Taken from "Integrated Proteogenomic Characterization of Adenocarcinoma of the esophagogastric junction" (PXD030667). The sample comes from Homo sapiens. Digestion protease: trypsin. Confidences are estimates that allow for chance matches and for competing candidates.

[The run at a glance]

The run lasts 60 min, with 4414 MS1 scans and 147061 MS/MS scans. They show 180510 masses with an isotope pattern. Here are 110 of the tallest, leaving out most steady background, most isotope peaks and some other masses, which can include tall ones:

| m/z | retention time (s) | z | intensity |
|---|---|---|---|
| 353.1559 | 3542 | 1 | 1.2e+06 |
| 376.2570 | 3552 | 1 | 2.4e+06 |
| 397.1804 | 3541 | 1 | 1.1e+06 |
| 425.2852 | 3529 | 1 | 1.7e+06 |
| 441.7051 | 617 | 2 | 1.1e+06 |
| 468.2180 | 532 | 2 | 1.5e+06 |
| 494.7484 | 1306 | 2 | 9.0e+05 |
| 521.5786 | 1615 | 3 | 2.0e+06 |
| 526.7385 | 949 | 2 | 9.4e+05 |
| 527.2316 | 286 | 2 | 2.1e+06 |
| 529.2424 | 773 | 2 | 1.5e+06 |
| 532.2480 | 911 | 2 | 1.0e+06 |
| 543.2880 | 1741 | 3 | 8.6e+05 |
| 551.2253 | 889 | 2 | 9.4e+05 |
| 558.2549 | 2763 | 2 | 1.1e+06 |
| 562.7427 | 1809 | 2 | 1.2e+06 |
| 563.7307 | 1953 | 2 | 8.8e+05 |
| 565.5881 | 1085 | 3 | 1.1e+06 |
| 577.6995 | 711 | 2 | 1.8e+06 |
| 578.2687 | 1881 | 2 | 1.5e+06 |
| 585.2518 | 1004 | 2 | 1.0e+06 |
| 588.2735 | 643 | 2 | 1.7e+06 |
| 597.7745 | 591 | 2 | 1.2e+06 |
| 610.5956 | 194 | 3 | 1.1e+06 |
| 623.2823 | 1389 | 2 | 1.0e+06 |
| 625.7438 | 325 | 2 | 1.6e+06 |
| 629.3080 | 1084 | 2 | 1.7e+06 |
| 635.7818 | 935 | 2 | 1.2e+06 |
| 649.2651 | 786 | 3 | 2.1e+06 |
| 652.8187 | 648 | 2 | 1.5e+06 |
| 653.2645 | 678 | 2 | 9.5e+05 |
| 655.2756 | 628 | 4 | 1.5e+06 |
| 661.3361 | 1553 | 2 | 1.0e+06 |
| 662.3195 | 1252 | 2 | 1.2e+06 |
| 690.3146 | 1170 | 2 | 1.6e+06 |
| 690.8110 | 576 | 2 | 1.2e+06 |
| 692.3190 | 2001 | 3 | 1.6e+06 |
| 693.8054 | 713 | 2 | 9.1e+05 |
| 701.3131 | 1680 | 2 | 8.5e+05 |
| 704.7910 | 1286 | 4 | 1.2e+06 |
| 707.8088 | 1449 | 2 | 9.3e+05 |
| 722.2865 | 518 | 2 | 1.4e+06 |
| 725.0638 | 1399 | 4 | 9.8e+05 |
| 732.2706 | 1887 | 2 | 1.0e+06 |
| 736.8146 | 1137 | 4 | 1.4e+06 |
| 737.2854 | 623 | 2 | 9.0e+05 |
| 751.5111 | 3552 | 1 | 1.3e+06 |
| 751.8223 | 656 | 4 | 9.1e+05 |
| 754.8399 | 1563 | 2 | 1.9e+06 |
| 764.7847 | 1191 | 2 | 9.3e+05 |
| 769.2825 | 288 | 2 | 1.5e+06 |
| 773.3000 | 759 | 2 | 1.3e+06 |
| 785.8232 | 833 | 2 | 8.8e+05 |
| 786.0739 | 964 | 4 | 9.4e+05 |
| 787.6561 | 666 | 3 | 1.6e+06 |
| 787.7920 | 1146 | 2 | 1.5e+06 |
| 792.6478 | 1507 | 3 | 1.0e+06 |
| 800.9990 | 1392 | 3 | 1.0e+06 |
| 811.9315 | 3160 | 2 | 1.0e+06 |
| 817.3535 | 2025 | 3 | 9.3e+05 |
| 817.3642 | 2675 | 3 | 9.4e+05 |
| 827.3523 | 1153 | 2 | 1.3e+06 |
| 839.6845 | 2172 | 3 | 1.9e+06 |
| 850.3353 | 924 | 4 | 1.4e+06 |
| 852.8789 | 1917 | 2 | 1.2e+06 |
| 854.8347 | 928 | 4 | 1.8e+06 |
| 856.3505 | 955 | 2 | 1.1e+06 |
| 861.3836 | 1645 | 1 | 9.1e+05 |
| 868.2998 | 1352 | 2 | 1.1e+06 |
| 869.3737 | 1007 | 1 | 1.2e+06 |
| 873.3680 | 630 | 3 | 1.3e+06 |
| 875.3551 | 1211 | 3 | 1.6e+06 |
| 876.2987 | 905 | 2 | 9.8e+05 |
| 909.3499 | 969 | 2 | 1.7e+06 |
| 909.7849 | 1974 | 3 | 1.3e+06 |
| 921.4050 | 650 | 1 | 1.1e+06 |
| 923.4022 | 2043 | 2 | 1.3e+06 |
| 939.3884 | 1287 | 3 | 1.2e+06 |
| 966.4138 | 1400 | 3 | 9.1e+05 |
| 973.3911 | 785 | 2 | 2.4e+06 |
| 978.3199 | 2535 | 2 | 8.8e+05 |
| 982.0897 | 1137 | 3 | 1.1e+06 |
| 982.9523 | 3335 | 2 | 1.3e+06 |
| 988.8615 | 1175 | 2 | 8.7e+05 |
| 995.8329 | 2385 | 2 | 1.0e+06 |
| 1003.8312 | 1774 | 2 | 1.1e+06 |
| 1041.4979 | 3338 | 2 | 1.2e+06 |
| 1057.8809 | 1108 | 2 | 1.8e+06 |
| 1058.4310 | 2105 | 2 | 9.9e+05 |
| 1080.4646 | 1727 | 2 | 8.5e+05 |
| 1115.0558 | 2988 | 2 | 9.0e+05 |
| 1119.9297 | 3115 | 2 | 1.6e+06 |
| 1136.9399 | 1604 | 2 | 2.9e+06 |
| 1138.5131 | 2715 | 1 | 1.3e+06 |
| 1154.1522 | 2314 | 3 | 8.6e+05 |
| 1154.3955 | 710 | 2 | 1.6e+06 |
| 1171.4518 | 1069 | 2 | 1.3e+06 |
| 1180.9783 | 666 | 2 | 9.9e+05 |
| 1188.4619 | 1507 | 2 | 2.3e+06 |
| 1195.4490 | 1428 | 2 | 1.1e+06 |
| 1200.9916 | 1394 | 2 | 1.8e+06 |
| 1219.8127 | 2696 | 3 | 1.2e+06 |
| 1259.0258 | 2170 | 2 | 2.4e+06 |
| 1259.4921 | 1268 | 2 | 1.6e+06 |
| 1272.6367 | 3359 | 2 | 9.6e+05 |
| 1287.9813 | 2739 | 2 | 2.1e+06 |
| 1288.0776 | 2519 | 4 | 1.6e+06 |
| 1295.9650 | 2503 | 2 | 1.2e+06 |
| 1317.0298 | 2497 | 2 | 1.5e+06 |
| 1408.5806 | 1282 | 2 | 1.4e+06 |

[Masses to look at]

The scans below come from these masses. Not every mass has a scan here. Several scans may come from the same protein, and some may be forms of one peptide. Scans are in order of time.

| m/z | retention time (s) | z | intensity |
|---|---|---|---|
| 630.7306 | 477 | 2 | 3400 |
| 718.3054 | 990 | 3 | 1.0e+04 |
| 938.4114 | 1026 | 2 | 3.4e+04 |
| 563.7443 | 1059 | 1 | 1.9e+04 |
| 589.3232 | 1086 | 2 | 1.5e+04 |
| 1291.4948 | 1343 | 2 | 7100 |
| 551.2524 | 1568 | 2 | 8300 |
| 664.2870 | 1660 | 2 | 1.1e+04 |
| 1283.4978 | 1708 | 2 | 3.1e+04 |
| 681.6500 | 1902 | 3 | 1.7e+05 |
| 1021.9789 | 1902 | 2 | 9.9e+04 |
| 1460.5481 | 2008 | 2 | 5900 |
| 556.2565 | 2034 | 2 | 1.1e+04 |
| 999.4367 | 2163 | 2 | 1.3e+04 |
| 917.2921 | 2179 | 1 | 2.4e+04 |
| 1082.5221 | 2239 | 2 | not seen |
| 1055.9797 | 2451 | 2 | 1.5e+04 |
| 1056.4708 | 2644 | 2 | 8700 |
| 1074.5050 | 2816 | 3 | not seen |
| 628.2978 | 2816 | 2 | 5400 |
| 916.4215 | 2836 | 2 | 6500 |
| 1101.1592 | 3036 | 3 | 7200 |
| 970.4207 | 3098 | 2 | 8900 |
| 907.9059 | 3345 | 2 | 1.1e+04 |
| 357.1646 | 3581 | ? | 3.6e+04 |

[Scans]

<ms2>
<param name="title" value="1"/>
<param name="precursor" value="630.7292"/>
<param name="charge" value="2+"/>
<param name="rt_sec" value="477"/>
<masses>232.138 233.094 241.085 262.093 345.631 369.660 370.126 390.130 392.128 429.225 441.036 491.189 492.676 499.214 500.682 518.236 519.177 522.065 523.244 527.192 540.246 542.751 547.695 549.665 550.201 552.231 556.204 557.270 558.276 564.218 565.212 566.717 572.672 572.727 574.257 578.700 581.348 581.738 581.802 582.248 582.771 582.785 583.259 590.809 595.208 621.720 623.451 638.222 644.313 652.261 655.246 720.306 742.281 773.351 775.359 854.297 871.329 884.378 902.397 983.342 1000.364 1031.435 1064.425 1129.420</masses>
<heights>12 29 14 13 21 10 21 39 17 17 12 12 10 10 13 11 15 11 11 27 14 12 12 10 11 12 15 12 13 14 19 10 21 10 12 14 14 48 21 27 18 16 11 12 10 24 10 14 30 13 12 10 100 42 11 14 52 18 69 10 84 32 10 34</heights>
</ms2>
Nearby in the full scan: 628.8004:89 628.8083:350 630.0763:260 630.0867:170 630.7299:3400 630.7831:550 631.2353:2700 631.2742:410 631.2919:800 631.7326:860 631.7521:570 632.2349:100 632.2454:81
Assignments: y2 232.138, y4 527.192, y5 655.246, y6 742.281, y7 871.329, y8 1000.364, y8++ 500.682, y9 1129.420, y9++ 565.212, b3 390.130, b4 519.177, y4-H3PO4 429.225, y5-H3PO4 557.270, y5-NH3 638.222, y6-H3PO4 644.313, y7-H3PO4 773.351, y7-NH3 854.297, y8-H3PO4 902.397, y8-NH3 983.342, y9-H3PO4 1031.435, y9-H2O++ 556.204, a2 233.094, prec-H3PO4++ 581.738, prec-H2O++ 621.720
Candidates, best first:
- MEEESQS(ph)QGR [near certain]
From: Structural maintenance of chromosomes protein 1A (SMC1A, Q14683)

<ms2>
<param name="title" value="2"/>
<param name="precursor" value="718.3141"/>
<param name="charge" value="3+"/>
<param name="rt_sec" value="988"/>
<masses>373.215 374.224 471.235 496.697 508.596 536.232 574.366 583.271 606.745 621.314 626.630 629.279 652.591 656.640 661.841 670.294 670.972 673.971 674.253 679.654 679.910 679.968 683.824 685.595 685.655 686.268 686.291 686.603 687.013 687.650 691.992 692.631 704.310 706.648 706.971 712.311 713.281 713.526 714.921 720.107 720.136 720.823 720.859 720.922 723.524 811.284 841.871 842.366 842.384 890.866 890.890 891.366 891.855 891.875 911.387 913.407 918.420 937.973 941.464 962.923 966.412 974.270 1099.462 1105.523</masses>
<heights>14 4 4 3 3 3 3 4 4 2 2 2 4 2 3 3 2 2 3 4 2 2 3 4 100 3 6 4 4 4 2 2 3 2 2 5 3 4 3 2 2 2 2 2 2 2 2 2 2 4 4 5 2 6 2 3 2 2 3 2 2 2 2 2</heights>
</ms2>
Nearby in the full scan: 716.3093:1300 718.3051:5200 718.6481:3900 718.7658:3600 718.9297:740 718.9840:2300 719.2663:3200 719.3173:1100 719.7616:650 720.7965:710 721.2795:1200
Assignments: y3 373.215, y9 941.464, y9++ 471.235, y12++ 621.314, b12++ 606.745, b18++ 890.866, b7-H3PO4 670.294, b18-H3PO4++ 841.871, prec-H3PO4+++ 685.655, prec-H2O+++ 712.311, b18-H3PO4++ M+1 842.366, b18++ M+1 891.366, b18++ M+2 891.875
Candidates, best first:
- S(ph)GQGSDRGSGSRPGIEGDTPR [long shot]
- SGQGS(ph)DRGSGSRPGIEGDTPR [long shot]
- SGQGSDRGS(ph)GSRPGIEGDTPR [long shot]
From: Isoform LCRMP-4 of Dihydropyrimidinase-related protein 3 (DPYSL3, Q14195-2), if the peptide is right

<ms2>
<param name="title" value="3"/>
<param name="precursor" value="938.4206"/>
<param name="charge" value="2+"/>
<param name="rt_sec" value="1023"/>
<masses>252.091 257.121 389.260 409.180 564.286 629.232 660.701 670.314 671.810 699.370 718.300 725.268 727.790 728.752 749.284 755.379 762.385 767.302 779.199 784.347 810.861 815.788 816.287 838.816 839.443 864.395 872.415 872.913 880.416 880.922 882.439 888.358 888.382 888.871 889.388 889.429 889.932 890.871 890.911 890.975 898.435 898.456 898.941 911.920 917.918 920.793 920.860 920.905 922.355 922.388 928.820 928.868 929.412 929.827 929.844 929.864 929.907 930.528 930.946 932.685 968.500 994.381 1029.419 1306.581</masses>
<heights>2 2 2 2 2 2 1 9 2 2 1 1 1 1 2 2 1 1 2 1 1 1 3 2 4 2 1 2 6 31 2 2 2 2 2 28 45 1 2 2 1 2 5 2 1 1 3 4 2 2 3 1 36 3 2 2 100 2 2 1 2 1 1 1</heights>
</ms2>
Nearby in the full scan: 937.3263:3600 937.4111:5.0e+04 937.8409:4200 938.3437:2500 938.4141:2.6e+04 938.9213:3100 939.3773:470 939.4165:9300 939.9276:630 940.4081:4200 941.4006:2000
Assignments: y10++ 564.286, y12++ 670.314, b2 257.121, b6 749.284, b7-NH3 888.358, prec-H3PO4++ 889.429, prec-H2O++ 929.412, prec-NH3++ 929.907, prec-H3PO4++ M+1 889.932
Candidates, best first:
- QQLS(ph)PDRQPQSSGPDR [toss-up]
From: Kinesin-like protein KIF13A (KIF13A, Q9H1H9), if the peptide is right

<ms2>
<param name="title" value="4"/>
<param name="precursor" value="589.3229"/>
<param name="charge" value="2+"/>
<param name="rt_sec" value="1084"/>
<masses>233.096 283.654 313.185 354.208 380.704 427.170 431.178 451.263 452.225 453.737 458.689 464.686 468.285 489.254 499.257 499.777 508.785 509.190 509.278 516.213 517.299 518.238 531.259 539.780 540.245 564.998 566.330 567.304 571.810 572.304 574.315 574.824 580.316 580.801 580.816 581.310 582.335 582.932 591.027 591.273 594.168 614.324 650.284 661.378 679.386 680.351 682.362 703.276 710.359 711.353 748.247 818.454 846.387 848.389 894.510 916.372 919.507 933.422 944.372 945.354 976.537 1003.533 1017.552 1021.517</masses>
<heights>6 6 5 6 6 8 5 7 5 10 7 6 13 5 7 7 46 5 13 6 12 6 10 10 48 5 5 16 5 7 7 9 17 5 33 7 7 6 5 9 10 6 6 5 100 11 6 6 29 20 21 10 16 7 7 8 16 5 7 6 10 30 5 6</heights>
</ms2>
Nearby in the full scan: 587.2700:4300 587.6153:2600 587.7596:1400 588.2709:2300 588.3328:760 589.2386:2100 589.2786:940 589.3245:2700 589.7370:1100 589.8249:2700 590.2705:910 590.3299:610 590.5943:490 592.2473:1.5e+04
Assignments: y4 468.285, y5 582.335, y6 679.386, y9++ 517.299, b5 499.257, b7 710.359, b10 1003.533, y3-NH3 354.208, y4-NH3 451.263, y7-NH3 818.454, y8-NH3 919.507, y9-NH3++ 508.785, a7 682.362, prec-H2O++ 580.316, prec-NH3++ 580.816
Candidates, best first:
- GSPTRPNPPVR [very likely]
From: Isoform LCRMP-4 of Dihydropyrimidinase-related protein 3 (DPYSL3, Q14195-2) (or a close relative)

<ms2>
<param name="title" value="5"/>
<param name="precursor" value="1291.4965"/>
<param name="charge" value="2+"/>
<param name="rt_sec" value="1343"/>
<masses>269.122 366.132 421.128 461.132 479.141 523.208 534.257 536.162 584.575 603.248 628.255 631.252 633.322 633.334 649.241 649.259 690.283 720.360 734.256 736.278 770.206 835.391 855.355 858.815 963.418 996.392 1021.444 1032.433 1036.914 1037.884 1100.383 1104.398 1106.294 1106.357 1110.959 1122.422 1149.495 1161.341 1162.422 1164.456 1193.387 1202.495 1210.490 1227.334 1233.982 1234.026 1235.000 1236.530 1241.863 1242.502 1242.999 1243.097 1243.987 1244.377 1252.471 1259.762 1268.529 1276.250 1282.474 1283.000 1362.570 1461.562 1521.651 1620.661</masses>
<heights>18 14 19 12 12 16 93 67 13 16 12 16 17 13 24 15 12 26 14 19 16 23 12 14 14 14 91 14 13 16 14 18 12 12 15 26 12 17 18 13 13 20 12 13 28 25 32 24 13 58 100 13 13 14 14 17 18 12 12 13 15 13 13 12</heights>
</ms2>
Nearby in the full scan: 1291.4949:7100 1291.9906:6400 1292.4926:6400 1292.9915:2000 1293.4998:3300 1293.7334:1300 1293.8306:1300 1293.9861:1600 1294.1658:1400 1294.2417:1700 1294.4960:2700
Assignments: y5 534.257, y6 633.334, y7 720.360, y8 835.391, y10 1021.444, y11 1149.495, y12 1236.530, b4 421.128, b5 536.162, b6 649.241, b7 736.278, b10 1122.422, y14-H3PO4 1362.570, y16-H3PO4 1620.661, y20-H3PO4++ 1032.433, b6-H2O 631.252, b10-H2O 1104.398, b11-NH3 1162.422, prec-H3PO4++ 1242.502, prec-H2O++ 1282.474, prec-NH3++ 1283.000, internal-TM(ox)DD 479.141, prec-H3PO4++ M+1 1242.999
Candidates, best first:
- GTM(ox)DDISQEEGS(ph)SQGEDSVSGSQR [very likely]
From: Structural maintenance of chromosomes protein 1A (SMC1A, Q14683)

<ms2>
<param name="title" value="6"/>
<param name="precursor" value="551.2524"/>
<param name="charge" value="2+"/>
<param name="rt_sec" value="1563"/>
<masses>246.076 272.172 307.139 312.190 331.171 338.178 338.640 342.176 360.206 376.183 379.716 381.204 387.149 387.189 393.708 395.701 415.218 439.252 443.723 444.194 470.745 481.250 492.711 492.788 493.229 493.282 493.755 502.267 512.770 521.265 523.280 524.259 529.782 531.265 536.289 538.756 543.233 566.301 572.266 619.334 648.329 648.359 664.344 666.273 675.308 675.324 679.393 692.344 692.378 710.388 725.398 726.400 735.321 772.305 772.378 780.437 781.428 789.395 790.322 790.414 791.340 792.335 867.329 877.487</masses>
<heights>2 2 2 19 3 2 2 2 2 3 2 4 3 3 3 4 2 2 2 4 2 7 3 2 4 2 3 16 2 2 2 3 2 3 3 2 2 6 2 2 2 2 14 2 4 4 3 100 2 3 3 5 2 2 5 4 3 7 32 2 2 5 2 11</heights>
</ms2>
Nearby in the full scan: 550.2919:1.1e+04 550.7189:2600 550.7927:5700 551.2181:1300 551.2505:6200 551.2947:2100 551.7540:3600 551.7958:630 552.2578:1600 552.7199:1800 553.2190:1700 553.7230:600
Assignments: y3 312.190, y5 523.280, y6 679.393, y7 780.437, y8 877.487, y8++ 439.252, b6++ 338.640, b7 790.322, b8++ 444.194, b9++ 492.711, b5-H3PO4 481.250, b7-H3PO4 692.344, b7-H2O 772.305, b7-NH3++ 387.149, b8-H3PO4 789.395, b9-H3PO4++ 443.723, prec-H3PO4++ 502.267, internal-PTRPN 566.301
Candidates, best first:
- GS(ph)PTRPNPPV [near certain]
From: Isoform LCRMP-4 of Dihydropyrimidinase-related protein 3 (DPYSL3, Q14195-2) (or a close relative)

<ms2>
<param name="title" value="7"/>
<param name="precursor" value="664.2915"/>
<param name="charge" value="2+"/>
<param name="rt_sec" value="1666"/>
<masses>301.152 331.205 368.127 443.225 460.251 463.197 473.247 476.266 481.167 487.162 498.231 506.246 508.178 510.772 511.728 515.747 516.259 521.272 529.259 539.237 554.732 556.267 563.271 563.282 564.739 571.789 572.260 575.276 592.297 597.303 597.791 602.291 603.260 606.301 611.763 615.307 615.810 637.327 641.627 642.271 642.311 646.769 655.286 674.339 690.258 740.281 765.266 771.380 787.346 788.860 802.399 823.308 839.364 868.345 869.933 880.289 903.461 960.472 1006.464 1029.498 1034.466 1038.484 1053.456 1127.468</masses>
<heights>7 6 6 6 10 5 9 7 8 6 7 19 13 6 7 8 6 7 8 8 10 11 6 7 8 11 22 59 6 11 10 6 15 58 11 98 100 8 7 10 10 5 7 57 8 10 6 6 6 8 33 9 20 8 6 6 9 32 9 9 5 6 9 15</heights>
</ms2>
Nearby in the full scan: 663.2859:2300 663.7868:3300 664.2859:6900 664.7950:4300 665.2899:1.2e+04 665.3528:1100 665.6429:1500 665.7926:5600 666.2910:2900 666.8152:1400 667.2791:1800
Assignments: y3 331.205, y4 460.251, y5 575.276, y6 674.339, y7 802.399, y8 903.461, y9 960.472, y10 1127.468, b3 368.127, b8 868.345, y4-NH3 443.225, y10-H3PO4 1029.498, y11-H3PO4++ 571.789, b5-H2O 508.178, b6-H3PO4 556.267, prec-H3PO4++ 615.307, prec-H2O++ 655.286, prec-H3PO4++ M+1 615.810
Candidates, best first:
- SLS(ph)GTQVDEGVR [very likely]
From: Isoform LCRMP-4 of Dihydropyrimidinase-related protein 3 (DPYSL3, Q14195-2) (or a close relative)

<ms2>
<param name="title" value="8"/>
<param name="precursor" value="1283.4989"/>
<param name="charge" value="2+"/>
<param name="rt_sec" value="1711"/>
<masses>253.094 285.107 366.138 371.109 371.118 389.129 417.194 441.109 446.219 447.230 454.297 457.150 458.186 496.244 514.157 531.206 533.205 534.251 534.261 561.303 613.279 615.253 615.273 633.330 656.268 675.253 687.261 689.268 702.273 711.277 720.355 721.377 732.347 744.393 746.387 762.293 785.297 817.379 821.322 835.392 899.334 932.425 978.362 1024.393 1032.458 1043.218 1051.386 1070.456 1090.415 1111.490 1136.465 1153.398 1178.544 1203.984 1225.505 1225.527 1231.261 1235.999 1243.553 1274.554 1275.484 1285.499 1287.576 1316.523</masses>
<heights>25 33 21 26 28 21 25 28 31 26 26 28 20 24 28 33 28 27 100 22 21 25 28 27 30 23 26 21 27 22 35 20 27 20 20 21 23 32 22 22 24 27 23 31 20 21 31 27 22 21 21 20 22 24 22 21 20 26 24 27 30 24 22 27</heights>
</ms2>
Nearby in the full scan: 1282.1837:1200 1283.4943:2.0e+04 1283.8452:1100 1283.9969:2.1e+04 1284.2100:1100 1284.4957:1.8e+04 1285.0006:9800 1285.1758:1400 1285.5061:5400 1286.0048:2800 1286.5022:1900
Assignments: y4 447.230, y5 534.261, y6 633.330, y7 720.355, y8 835.392, y8-H2O 817.379, b7-H3PO4 702.273
Candidates, best first:
- GTMDDIS(ph)QEEGSSQGEDSVSGSQR [long shot]
- GTMDDISQEEGSS(ph)QGEDSVSGSQR [long shot]
- GTMDDISQEEGS(ph)SQGEDSVSGSQR [long shot]
- GT(ph)MDDISQEEGSSQGEDSVSGSQR [long shot]
From: Structural maintenance of chromosomes protein 1A (SMC1A, Q14683)

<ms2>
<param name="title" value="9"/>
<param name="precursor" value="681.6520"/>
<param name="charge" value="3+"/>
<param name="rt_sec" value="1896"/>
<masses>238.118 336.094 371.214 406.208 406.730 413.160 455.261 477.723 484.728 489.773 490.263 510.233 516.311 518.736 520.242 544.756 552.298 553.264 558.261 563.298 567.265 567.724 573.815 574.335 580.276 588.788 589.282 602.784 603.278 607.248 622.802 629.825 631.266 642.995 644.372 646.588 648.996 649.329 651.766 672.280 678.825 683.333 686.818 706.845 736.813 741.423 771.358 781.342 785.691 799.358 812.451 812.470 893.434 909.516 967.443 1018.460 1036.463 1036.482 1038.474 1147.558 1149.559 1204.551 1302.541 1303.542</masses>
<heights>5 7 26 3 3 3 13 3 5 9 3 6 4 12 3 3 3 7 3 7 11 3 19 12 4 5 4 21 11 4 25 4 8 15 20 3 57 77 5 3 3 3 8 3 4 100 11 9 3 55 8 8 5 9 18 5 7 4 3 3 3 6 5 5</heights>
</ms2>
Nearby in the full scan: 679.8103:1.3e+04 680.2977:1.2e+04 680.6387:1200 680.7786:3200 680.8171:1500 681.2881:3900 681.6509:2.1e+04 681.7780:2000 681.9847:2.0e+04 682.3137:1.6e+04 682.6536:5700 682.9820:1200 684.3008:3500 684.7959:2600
Assignments: y4 516.311, y6 644.372, y7 741.423, y7++ 371.214, y8 812.470, y8++ 406.730, y9 909.516, y9++ 455.261, y11 1147.558, y12++ 622.802, y14++ 706.845, y15++ 771.358, b5 631.266, b7 799.358, b9 967.443, b10++ 567.724, b12 1302.541, b12++ 651.766, y10-H3PO4++ 489.773, y12-H3PO4++ 573.815, y13-H2O++ 649.329, b7-H2O 781.342, b10-H3PO4 1036.463, b10-H3PO4++ 518.736, b11-H3PO4++ 567.265, b11-H2O++ 607.248, b12-H3PO4 1204.551, b12-H3PO4++ 602.784, b14-H3PO4++ 686.818, prec-H3PO4+++ 648.996, internal-PAS(ph) 336.094, b12 M+1 1303.542
Candidates, best first:
- EESREPAPAS(ph)PAPAGVEIR [near certain]
From: Isoform LCRMP-4 of Dihydropyrimidinase-related protein 3 (DPYSL3, Q14195-2)

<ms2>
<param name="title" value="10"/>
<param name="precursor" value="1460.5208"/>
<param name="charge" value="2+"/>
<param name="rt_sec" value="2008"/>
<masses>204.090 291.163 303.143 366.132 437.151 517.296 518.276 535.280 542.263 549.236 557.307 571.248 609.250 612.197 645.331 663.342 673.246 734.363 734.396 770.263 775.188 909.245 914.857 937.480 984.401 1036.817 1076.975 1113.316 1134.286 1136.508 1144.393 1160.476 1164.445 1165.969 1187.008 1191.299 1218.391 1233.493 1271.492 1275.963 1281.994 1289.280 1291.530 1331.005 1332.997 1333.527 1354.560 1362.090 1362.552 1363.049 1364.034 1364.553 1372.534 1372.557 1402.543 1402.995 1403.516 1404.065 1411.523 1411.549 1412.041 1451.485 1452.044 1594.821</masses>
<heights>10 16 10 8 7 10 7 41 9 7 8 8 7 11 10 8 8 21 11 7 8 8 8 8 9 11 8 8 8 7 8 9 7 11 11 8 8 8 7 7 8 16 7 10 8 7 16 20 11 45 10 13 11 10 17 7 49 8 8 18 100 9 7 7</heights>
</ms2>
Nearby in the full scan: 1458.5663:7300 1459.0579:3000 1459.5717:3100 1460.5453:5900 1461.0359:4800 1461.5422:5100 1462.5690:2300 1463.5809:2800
Assignments: no assignments
Candidates, best first: unknown

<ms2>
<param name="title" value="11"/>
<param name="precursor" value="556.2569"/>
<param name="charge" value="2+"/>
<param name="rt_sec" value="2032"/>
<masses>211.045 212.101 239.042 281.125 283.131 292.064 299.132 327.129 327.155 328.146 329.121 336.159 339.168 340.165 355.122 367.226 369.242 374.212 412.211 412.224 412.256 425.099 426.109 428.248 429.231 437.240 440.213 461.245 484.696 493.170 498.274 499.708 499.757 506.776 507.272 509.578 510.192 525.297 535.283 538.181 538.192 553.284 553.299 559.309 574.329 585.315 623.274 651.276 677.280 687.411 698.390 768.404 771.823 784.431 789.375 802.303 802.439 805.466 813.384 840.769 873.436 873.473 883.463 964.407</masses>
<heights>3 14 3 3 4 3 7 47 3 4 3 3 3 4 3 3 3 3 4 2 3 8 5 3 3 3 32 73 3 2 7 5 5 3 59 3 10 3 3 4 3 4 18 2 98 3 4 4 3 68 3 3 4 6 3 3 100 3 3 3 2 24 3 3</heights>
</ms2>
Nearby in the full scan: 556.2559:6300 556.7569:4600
Assignments: y3 374.212, y4 461.245, y5 574.329, y6 687.411, y7 802.439, y8 873.473, y8++ 437.240, b2 239.042, b4 425.099, b5 538.192, b6 651.276, y7-H2O 784.431, b3-H3PO4 212.101, b3-H2O 292.064, b4-H3PO4 327.129, b5-H3PO4 440.213, b6-H3PO4 553.299, a2 211.045, a5 510.192, a6 623.274, prec-H3PO4++ 507.272, internal-DLIS 429.231
Candidates, best first:
- S(ph)AADLISQAR [near certain]
From: Isoform LCRMP-4 of Dihydropyrimidinase-related protein 3 (DPYSL3, Q14195-2) (or a close relative)

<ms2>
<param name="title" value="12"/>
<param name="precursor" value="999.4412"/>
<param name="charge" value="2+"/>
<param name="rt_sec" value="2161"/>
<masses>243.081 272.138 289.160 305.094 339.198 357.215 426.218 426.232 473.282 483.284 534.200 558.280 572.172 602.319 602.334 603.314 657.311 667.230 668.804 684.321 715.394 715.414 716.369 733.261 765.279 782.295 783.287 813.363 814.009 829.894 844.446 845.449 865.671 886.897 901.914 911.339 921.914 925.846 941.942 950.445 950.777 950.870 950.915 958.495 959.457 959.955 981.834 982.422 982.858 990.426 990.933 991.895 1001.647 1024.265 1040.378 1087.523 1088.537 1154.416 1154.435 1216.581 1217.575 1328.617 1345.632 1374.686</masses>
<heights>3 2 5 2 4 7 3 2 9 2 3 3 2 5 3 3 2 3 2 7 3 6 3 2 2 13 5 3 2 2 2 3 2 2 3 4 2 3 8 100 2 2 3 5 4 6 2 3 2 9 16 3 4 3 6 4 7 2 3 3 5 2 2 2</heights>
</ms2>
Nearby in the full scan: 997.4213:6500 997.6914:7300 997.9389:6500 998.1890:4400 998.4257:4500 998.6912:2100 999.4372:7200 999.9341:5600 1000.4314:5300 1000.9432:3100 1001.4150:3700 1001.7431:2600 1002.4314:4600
Assignments: y2 289.160, y4 473.282, y5 602.319, y6 715.414, y7 844.446, y8 958.495, y9 1087.523, y10 1216.581, y11 1345.632, b3 357.215, b6 782.295, b7 911.339, b8 1040.378, b9 1154.416, y2-NH3 272.138, y11-NH3 1328.617, b3-H2O 339.198, b4-H3PO4 426.232, b6-H3PO4 684.321, b6-NH3 765.279, b7-H3PO4 813.363, prec-H3PO4++ 950.445, prec-H2O++ 990.426, prec-NH3++ 990.933
Candidates, best first:
- KIDS(ph)EEEENELEAINR [near certain]
From: Kinesin-like protein KIF13A (KIF13A, Q9H1H9)

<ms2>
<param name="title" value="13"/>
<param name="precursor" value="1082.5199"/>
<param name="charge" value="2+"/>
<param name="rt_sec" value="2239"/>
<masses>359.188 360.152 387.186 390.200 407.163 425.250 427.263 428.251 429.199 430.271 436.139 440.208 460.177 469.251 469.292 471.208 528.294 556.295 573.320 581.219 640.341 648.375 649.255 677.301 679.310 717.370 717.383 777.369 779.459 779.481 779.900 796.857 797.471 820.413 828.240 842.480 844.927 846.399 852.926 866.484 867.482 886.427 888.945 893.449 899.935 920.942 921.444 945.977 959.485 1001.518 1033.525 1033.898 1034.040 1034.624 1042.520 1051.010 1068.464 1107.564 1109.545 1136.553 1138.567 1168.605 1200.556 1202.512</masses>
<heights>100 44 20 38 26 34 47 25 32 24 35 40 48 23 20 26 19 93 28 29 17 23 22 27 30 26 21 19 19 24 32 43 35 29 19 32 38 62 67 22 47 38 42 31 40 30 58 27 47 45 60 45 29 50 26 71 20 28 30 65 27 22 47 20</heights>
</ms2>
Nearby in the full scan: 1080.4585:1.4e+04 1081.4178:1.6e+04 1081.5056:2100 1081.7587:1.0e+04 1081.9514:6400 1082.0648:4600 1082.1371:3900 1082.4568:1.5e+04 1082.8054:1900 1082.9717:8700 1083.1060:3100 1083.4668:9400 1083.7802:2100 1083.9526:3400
Assignments: no assignments
Candidates, best first: no confident match

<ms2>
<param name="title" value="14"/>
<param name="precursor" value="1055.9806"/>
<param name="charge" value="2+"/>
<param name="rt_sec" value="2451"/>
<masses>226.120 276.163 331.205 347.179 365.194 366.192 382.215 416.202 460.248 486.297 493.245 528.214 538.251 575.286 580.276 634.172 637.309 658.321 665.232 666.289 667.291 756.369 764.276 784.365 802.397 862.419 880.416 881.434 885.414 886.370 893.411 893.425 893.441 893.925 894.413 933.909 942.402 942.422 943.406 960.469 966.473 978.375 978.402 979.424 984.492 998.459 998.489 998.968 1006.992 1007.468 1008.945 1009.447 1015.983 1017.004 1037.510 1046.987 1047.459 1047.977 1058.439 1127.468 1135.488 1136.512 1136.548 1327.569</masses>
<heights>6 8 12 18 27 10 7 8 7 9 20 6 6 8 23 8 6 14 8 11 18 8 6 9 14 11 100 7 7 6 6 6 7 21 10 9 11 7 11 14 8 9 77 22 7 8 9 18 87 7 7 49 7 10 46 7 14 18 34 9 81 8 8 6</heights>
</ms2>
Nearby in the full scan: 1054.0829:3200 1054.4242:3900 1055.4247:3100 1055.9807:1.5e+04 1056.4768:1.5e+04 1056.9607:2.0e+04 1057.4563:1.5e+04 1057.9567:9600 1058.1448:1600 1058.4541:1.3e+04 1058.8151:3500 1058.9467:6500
Relative to scan 7, the neutral mass is about 783.38 Da heavier. Recurring here: scan 7's y3, y4, y5, y7, y9 and y10.
Assignments: y3 331.205, y4 460.248, y5 575.286, y7 802.397, y9 960.469, y10 1127.468, y12 1327.569, y17++ 942.422, y18++ 998.968, b3 365.194, b4 493.245, b5 580.276, b6 637.309, b7 784.365, b9 984.492, y17-H3PO4++ 893.425, y17-NH3++ 933.909, b3-H2O 347.179, b9-H2O 966.473, a7 756.369, prec-H3PO4++ 1006.992, prec-H2O++ 1046.987, prec-NH3++ 1047.459
Candidates, best first:
- NLHQSGFSLS(ph)GTQVDEGVR [very likely]
From: Isoform LCRMP-4 of Dihydropyrimidinase-related protein 3 (DPYSL3, Q14195-2) (or a close relative)

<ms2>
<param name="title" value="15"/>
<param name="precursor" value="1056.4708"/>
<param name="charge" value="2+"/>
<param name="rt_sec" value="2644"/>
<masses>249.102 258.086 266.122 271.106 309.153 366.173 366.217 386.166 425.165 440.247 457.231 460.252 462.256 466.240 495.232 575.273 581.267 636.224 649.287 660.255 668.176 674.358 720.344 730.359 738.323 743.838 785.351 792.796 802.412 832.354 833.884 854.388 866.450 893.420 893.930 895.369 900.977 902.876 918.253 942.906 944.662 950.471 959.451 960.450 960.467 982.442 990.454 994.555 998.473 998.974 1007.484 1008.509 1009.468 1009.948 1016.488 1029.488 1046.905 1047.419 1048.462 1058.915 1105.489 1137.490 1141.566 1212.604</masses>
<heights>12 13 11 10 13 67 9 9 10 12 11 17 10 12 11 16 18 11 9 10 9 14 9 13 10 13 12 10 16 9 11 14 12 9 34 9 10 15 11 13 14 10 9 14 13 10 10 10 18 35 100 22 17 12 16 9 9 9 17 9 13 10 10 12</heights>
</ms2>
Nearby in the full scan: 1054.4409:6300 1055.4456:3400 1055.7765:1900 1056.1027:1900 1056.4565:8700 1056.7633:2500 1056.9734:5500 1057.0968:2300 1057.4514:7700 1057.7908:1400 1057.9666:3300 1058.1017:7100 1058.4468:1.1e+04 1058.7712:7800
Relative to scan 14, the neutral mass is about 0.98 Da heavier. Recurring here: scan 14's y4, y5, y7, y9 and y18++. Shifted by that mass: that scan's b3 to 366.173.
Assignments: y4 460.252, y5 575.273, y6 674.358, y7 802.412, y9 960.467, y18++ 998.974, b3 366.173, y10-H2O 1029.488, y17-H3PO4++ 893.420, y18-NH3++ 990.454, b8-H3PO4 854.388, b9-H2O 1047.419, b14-H3PO4++ 720.344, prec-H3PO4++ 1007.484
Candidates, best first:
- N(deam)LHQS(ph)GFSLSGTQVDEGVR [toss-up]
- NLHQ(deam)S(ph)GFSLSGTQVDEGVR [long shot]
From: Isoform LCRMP-4 of Dihydropyrimidinase-related protein 3 (DPYSL3, Q14195-2) (or a close relative), if the peptide is right

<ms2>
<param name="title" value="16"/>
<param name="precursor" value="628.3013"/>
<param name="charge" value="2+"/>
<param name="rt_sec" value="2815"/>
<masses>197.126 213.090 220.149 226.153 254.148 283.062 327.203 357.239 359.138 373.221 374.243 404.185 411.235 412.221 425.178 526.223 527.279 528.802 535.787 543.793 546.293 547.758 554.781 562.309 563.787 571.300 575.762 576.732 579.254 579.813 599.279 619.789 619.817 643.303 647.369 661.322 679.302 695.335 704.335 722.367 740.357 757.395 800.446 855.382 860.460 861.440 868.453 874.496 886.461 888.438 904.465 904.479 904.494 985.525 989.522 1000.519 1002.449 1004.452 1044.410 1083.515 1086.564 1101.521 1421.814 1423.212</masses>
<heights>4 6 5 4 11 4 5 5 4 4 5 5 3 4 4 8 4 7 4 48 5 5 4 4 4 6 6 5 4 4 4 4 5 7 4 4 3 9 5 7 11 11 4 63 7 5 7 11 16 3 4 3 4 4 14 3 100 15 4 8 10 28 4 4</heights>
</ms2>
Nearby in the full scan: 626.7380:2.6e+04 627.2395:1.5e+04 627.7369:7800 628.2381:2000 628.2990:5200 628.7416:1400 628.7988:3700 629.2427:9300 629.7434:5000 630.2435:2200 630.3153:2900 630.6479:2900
Assignments: y3 425.178, y4 526.223, y6 740.357, y7 855.382, y8 1002.449, y9 1101.521, b3 254.148, y3-H3PO4 327.203, y7-H3PO4 757.395, y8-H3PO4 904.479, y9-H2O 1083.515, a3 226.153, prec-NH3++ 619.789, internal-PV 197.126
Candidates, best first:
- GPVFDLTTT(ph)PK [near certain]
From: Isoform LCRMP-4 of Dihydropyrimidinase-related protein 3 (DPYSL3, Q14195-2) (or a close relative)

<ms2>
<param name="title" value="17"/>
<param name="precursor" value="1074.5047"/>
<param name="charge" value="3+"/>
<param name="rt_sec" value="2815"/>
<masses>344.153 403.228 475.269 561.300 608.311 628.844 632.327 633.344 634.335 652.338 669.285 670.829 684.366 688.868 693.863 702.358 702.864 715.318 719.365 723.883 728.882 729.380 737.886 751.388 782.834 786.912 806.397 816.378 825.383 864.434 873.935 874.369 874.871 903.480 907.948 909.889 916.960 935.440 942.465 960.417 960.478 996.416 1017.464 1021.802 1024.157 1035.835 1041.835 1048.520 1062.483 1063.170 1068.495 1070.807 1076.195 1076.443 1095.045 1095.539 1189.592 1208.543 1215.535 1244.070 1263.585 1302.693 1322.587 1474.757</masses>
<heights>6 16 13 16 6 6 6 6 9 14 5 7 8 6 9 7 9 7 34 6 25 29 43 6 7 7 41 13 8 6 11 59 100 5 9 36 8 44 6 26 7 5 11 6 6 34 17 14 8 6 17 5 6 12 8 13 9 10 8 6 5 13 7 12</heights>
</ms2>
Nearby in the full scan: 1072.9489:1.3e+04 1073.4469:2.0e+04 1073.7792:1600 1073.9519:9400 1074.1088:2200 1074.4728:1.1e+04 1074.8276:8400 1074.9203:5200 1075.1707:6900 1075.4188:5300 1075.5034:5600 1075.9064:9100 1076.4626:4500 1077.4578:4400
Assignments: y3 403.228, y5 561.300, y6 632.327, y7 719.365, y8 806.397, y9 935.440, y10 1048.520, y11 1215.535, y17++ 874.369, y18++ 909.889, y19++ 960.417, b4 344.153, b11 1189.592, b12 1302.693, b13++ 702.358, b14 1474.757, b14++ 737.886, b18++ 916.960, b19++ 960.478, b23++ 1208.543, y17-H3PO4++ 825.383, b13-NH3++ 693.863, b14-H2O++ 728.882, b14-NH3++ 729.380, b17-H2O++ 864.434, b18-H2O++ 907.948, b22-H3PO4++ 1095.045, b26-NH3++ 1322.587, prec-H3PO4+++ 1041.835, prec-H2O+++ 1068.495, b13++ M+1 702.864, y17++ M+1 874.871, b22-H3PO4++ M+1 1095.539
Candidates, best first:
- GTQGPEQQHLLITAPSSSSSS(ph)LESSASALDR [toss-up]
- GTQGPEQQHLLITAPSSSSS(ph)SLESSASALDR [long shot]
- GTQGPEQQHLLITAPSSSS(ph)SSLESSASALDR [long shot]
- GTQGPEQQHLLITAPSS(ph)SSSSLESSASALDR [long shot]
From: Tumor necrosis factor receptor superfamily member 1B (TNFRSF1B, P20333)

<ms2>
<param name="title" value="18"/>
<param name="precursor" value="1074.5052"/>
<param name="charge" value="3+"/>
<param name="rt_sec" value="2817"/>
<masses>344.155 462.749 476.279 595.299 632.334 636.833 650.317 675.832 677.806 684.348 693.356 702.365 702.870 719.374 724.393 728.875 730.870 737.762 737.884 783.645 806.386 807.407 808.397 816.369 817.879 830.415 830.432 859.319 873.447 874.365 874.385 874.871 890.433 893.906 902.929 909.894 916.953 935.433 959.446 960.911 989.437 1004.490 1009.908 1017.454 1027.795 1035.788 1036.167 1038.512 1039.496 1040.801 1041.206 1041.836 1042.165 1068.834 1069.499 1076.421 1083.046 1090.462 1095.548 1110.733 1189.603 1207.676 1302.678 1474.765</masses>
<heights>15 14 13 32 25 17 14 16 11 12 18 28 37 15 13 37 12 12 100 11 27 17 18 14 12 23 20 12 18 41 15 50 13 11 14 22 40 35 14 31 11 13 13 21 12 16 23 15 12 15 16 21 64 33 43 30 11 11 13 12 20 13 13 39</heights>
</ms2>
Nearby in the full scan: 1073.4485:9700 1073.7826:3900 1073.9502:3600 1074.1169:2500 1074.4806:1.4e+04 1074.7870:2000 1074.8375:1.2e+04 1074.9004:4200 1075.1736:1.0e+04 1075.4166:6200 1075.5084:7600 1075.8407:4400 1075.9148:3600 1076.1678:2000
Assignments: y6 632.334, y7 719.374, y8 806.386, y9 935.433, y17++ 874.365, y18++ 909.894, b4 344.155, b11 1189.603, b11++ 595.299, b12 1302.678, b13++ 702.365, b14 1474.765, b14++ 737.884, b17++ 873.447, b18++ 916.953, b13-H2O++ 693.356, b14-H2O++ 728.875, b21-H3PO4++ 1038.512, prec-H3PO4+++ 1041.836, prec-NH3+++ 1068.834, b13++ M+1 702.870, y17++ M+1 874.871, prec-H3PO4+++ M+1 1042.165
Candidates, best first:
- GTQGPEQQHLLITAPSSSSS(ph)SLESSASALDR [long shot]
- GTQGPEQQHLLITAPSSSSSS(ph)LESSASALDR [long shot]
- GTQGPEQQHLLITAPSSSS(ph)SSLESSASALDR [long shot]
- GTQGPEQQHLLITAPSSS(ph)SSSLESSASALDR [long shot]
From: Tumor necrosis factor receptor superfamily member 1B (TNFRSF1B, P20333)

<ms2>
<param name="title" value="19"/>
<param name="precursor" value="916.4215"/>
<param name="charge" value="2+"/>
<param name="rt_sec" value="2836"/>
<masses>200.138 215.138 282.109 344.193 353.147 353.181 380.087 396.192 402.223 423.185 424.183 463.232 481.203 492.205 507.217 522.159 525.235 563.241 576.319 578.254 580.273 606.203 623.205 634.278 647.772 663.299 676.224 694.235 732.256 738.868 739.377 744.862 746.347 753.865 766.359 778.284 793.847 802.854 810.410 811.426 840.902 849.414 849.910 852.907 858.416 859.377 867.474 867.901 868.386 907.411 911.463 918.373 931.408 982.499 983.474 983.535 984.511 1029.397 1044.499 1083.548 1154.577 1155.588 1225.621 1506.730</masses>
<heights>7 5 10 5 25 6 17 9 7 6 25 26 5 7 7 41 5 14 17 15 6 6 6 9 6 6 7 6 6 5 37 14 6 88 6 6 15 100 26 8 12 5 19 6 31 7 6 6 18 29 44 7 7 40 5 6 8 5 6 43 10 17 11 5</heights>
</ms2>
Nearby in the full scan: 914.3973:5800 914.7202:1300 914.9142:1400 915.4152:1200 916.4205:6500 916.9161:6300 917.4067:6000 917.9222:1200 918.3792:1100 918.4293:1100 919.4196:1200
Assignments: y4 463.232, y5 576.319, y6 739.377, y7 810.410, y8 911.463, y9 982.499, y10 1083.548, y11 1154.577, y12 1225.621, y15++ 802.854, y15-H3PO4 1506.730, y15-H3PO4++ 753.865, y15-H2O++ 793.847, b4-NH3 423.185, b6-H3PO4 580.273, b7-NH3 732.256, a2 200.138, prec-H2O++ 907.411, internal-PDS(ph)AA 522.159, internal-PDS(ph)AAT 623.205
Candidates, best first:
- QVPDS(ph)AATATAYLC(cam)GVK [near certain]
From: Intestinal-type alkaline phosphatase (ALPI, P09923)

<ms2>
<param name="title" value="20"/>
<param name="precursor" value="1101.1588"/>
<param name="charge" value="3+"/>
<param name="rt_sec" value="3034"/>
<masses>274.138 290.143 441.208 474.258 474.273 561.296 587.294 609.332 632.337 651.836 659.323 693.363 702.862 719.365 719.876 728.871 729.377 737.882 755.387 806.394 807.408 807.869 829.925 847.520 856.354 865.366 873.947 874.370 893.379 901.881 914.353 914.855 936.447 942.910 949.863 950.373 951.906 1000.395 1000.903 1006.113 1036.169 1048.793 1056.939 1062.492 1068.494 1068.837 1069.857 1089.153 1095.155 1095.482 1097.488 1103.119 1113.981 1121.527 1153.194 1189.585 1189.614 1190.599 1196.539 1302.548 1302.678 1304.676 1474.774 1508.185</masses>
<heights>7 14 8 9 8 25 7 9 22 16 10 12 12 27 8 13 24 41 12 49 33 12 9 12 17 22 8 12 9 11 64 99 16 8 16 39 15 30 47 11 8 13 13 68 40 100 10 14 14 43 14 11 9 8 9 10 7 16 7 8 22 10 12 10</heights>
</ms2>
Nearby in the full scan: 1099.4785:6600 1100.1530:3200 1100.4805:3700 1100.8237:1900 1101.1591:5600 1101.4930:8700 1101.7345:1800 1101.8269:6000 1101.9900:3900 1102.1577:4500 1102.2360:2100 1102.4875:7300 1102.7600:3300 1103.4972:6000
Assignments: y2 290.143, y4 474.273, y5 561.296, y6 632.337, y7 719.365, y8 806.394, y12 1302.548, y17++ 914.353, y18++ 949.863, y19++ 1000.395, y20++ 1056.939, y28++ 1508.185, b5 441.208, b11 1189.585, b12 1302.678, b12++ 651.836, b14 1474.774, b14++ 737.882, b16++ 829.925, y17-H3PO4++ 865.366, b13-H2O++ 693.363, b14-H2O++ 728.871, b14-NH3++ 729.377, prec-H3PO4+++ 1068.494, prec-H2O+++ 1095.155, prec-NH3+++ 1095.482, y17++ M+1 914.855, y19++ M+1 1000.903, prec-H3PO4+++ M+1 1068.837
Candidates, best first:
- GTQGPEQQHLLITAPSSSS(ph)SS(ph)LESSASALDR [long shot]
- GTQGPEQQHLLITAPSSS(ph)SSS(ph)LESSASALDR [long shot]
- GTQGPEQQHLLITAPSS(ph)SSSS(ph)LESSASALDR [long shot]
- GTQGPEQQHLLITAPSSSS(ph)S(ph)SLESSASALDR [long shot]
From: Tumor necrosis factor receptor superfamily member 1B (TNFRSF1B, P20333), if the peptide is right

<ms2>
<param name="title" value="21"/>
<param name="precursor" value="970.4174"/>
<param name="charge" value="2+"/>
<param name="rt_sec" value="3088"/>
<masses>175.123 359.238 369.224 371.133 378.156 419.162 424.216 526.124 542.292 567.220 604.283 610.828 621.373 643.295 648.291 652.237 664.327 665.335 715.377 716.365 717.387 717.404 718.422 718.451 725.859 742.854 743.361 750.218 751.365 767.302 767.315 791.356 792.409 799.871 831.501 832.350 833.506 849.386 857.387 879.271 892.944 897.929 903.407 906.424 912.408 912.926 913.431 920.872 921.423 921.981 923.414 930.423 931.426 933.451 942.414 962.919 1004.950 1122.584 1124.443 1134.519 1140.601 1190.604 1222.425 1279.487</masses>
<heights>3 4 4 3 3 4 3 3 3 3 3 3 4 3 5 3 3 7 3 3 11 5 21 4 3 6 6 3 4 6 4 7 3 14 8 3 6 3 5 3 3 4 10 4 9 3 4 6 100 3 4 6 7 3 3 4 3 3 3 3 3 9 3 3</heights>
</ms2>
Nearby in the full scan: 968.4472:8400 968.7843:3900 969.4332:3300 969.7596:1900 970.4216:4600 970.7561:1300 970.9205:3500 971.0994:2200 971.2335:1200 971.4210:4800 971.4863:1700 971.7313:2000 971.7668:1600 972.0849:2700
Assignments: y3 359.238, y5 621.373, y6 718.422, y7 831.501, y10 1190.604, y11++ 664.327, y13++ 791.356, b4 526.124, b6 750.218, b7 879.271, b10 1222.425, y14-H3PO4++ 799.871, b6-H3PO4 652.237, b10-H3PO4 1124.443, prec-H3PO4++ 921.423
Candidates, best first:
- GWDS(ph)SHEDDLPVYLAR [likely]
- GWDSS(ph)HEDDLPVYLAR [long shot]
From: Isoform LCRMP-4 of Dihydropyrimidinase-related protein 3 (DPYSL3, Q14195-2)

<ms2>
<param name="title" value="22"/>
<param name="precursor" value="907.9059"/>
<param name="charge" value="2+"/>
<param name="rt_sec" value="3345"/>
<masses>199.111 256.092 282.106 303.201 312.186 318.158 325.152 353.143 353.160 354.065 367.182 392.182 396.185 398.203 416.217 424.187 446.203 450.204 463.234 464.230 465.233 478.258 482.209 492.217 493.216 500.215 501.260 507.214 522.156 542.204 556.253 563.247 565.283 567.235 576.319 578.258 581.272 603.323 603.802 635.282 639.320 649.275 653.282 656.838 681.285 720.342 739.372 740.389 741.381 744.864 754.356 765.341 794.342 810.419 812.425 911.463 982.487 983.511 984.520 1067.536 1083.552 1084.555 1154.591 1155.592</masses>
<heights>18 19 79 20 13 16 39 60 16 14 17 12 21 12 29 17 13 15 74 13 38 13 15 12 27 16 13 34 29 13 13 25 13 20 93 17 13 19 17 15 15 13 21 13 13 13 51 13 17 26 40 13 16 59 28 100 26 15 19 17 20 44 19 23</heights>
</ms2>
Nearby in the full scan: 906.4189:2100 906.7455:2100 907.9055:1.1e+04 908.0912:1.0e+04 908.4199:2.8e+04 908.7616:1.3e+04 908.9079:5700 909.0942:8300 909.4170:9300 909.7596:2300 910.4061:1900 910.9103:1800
Against scan 19, this peptide measures about 17.03 Da lighter. The peaks in common include scan 19's y4, y5, y6, y7, y8, y9, y10 and y11.
Assignments: y3 303.201, y4 463.234, y5 576.319, y6 739.372, y7 810.419, y8 911.463, y9 982.487, y10 1083.552, y11 1154.591, y4-NH3 446.203, y15-NH3++ 794.342, b5-H3PO4 492.217, b6-H3PO4 563.247, internal-PDS(ph)AA 522.156, y11 M+1 1155.592
Candidates, best first:
- (pyro)-QVPDS(ph)AATATAYLC(cam)GVK [near certain]
From: Intestinal-type alkaline phosphatase (ALPI, P09923)

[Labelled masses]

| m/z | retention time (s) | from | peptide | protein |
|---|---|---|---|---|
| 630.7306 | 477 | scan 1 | MEEESQS(ph)QGR | SMC1A |
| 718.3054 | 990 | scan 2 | S(ph)GQGSDRGSGSRPGIEGDTPR (only a guess) | DPYSL3, if the peptide is right |
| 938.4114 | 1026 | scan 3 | QQLS(ph)PDRQPQSSGPDR (uncertain) | KIF13A, if the peptide is right |
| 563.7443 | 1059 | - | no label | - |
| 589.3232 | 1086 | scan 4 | GSPTRPNPPVR | DPYSL3 (or a close relative) |
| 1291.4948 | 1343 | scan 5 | GTM(ox)DDISQEEGS(ph)SQGEDSVSGSQR | SMC1A |
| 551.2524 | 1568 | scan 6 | GS(ph)PTRPNPPV | DPYSL3 (or a close relative) |
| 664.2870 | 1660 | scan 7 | SLS(ph)GTQVDEGVR | DPYSL3 (or a close relative) |
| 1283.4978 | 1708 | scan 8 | GTMDDIS(ph)QEEGSSQGEDSVSGSQR (site uncertain) | SMC1A |
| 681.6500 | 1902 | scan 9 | EESREPAPAS(ph)PAPAGVEIR | DPYSL3 |
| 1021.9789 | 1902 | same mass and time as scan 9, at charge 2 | EESREPAPAS(ph)PAPAGVEIR | DPYSL3 |
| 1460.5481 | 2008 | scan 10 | no label | - |
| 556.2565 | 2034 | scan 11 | S(ph)AADLISQAR | DPYSL3 (or a close relative) |
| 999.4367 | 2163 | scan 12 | KIDS(ph)EEEENELEAINR | KIF13A |
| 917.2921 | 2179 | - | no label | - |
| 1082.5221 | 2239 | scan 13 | no label | - |
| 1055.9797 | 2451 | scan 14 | NLHQSGFSLS(ph)GTQVDEGVR | DPYSL3 (or a close relative) |
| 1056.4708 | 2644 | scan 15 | N(deam)LHQS(ph)GFSLSGTQVDEGVR (uncertain) | DPYSL3 (or a close relative), if the peptide is right |
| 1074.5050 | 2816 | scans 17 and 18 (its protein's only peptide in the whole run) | GTQGPEQQHLLITAPSSSSSS(ph)LESSASALDR (site uncertain) | TNFRSF1B (rests on one peptide) |
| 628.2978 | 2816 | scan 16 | GPVFDLTTT(ph)PK | DPYSL3 (or a close relative) |
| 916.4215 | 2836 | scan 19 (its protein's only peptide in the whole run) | QVPDS(ph)AATATAYLC(cam)GVK | ALPI (rests on one peptide) |
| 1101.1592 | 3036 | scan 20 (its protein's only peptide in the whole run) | GTQGPEQQHLLITAPSSSS(ph)SS(ph)LESSASALDR (only a guess) | TNFRSF1B, if the peptide is right (rests on one peptide) |
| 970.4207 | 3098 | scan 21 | GWDS(ph)SHEDDLPVYLAR (site uncertain) | DPYSL3 |
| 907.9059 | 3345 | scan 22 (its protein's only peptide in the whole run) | (pyro)-QVPDS(ph)AATATAYLC(cam)GVK | ALPI (rests on one peptide) |
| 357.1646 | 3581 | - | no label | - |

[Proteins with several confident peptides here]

- Scans 1, 5 and 8: 2 peptides of Structural maintenance of chromosomes protein 1A (SMC1A, Q14683). These scans cover residues 354-363 and 945-968 of its 1233 residues.
- Scans 4, 6, 7, 9, 11, 14, 16 and 21: 8 peptides of Isoform LCRMP-4 of Dihydropyrimidinase-related protein 3 (DPYSL3, Q14195-2). These scans cover residues 7-22, 93-111, 373-382, 615-625 and 635-664 of its 684 residues. 6 of the peptides could also come from a close relative. Scans 2 and 15 may belong here too.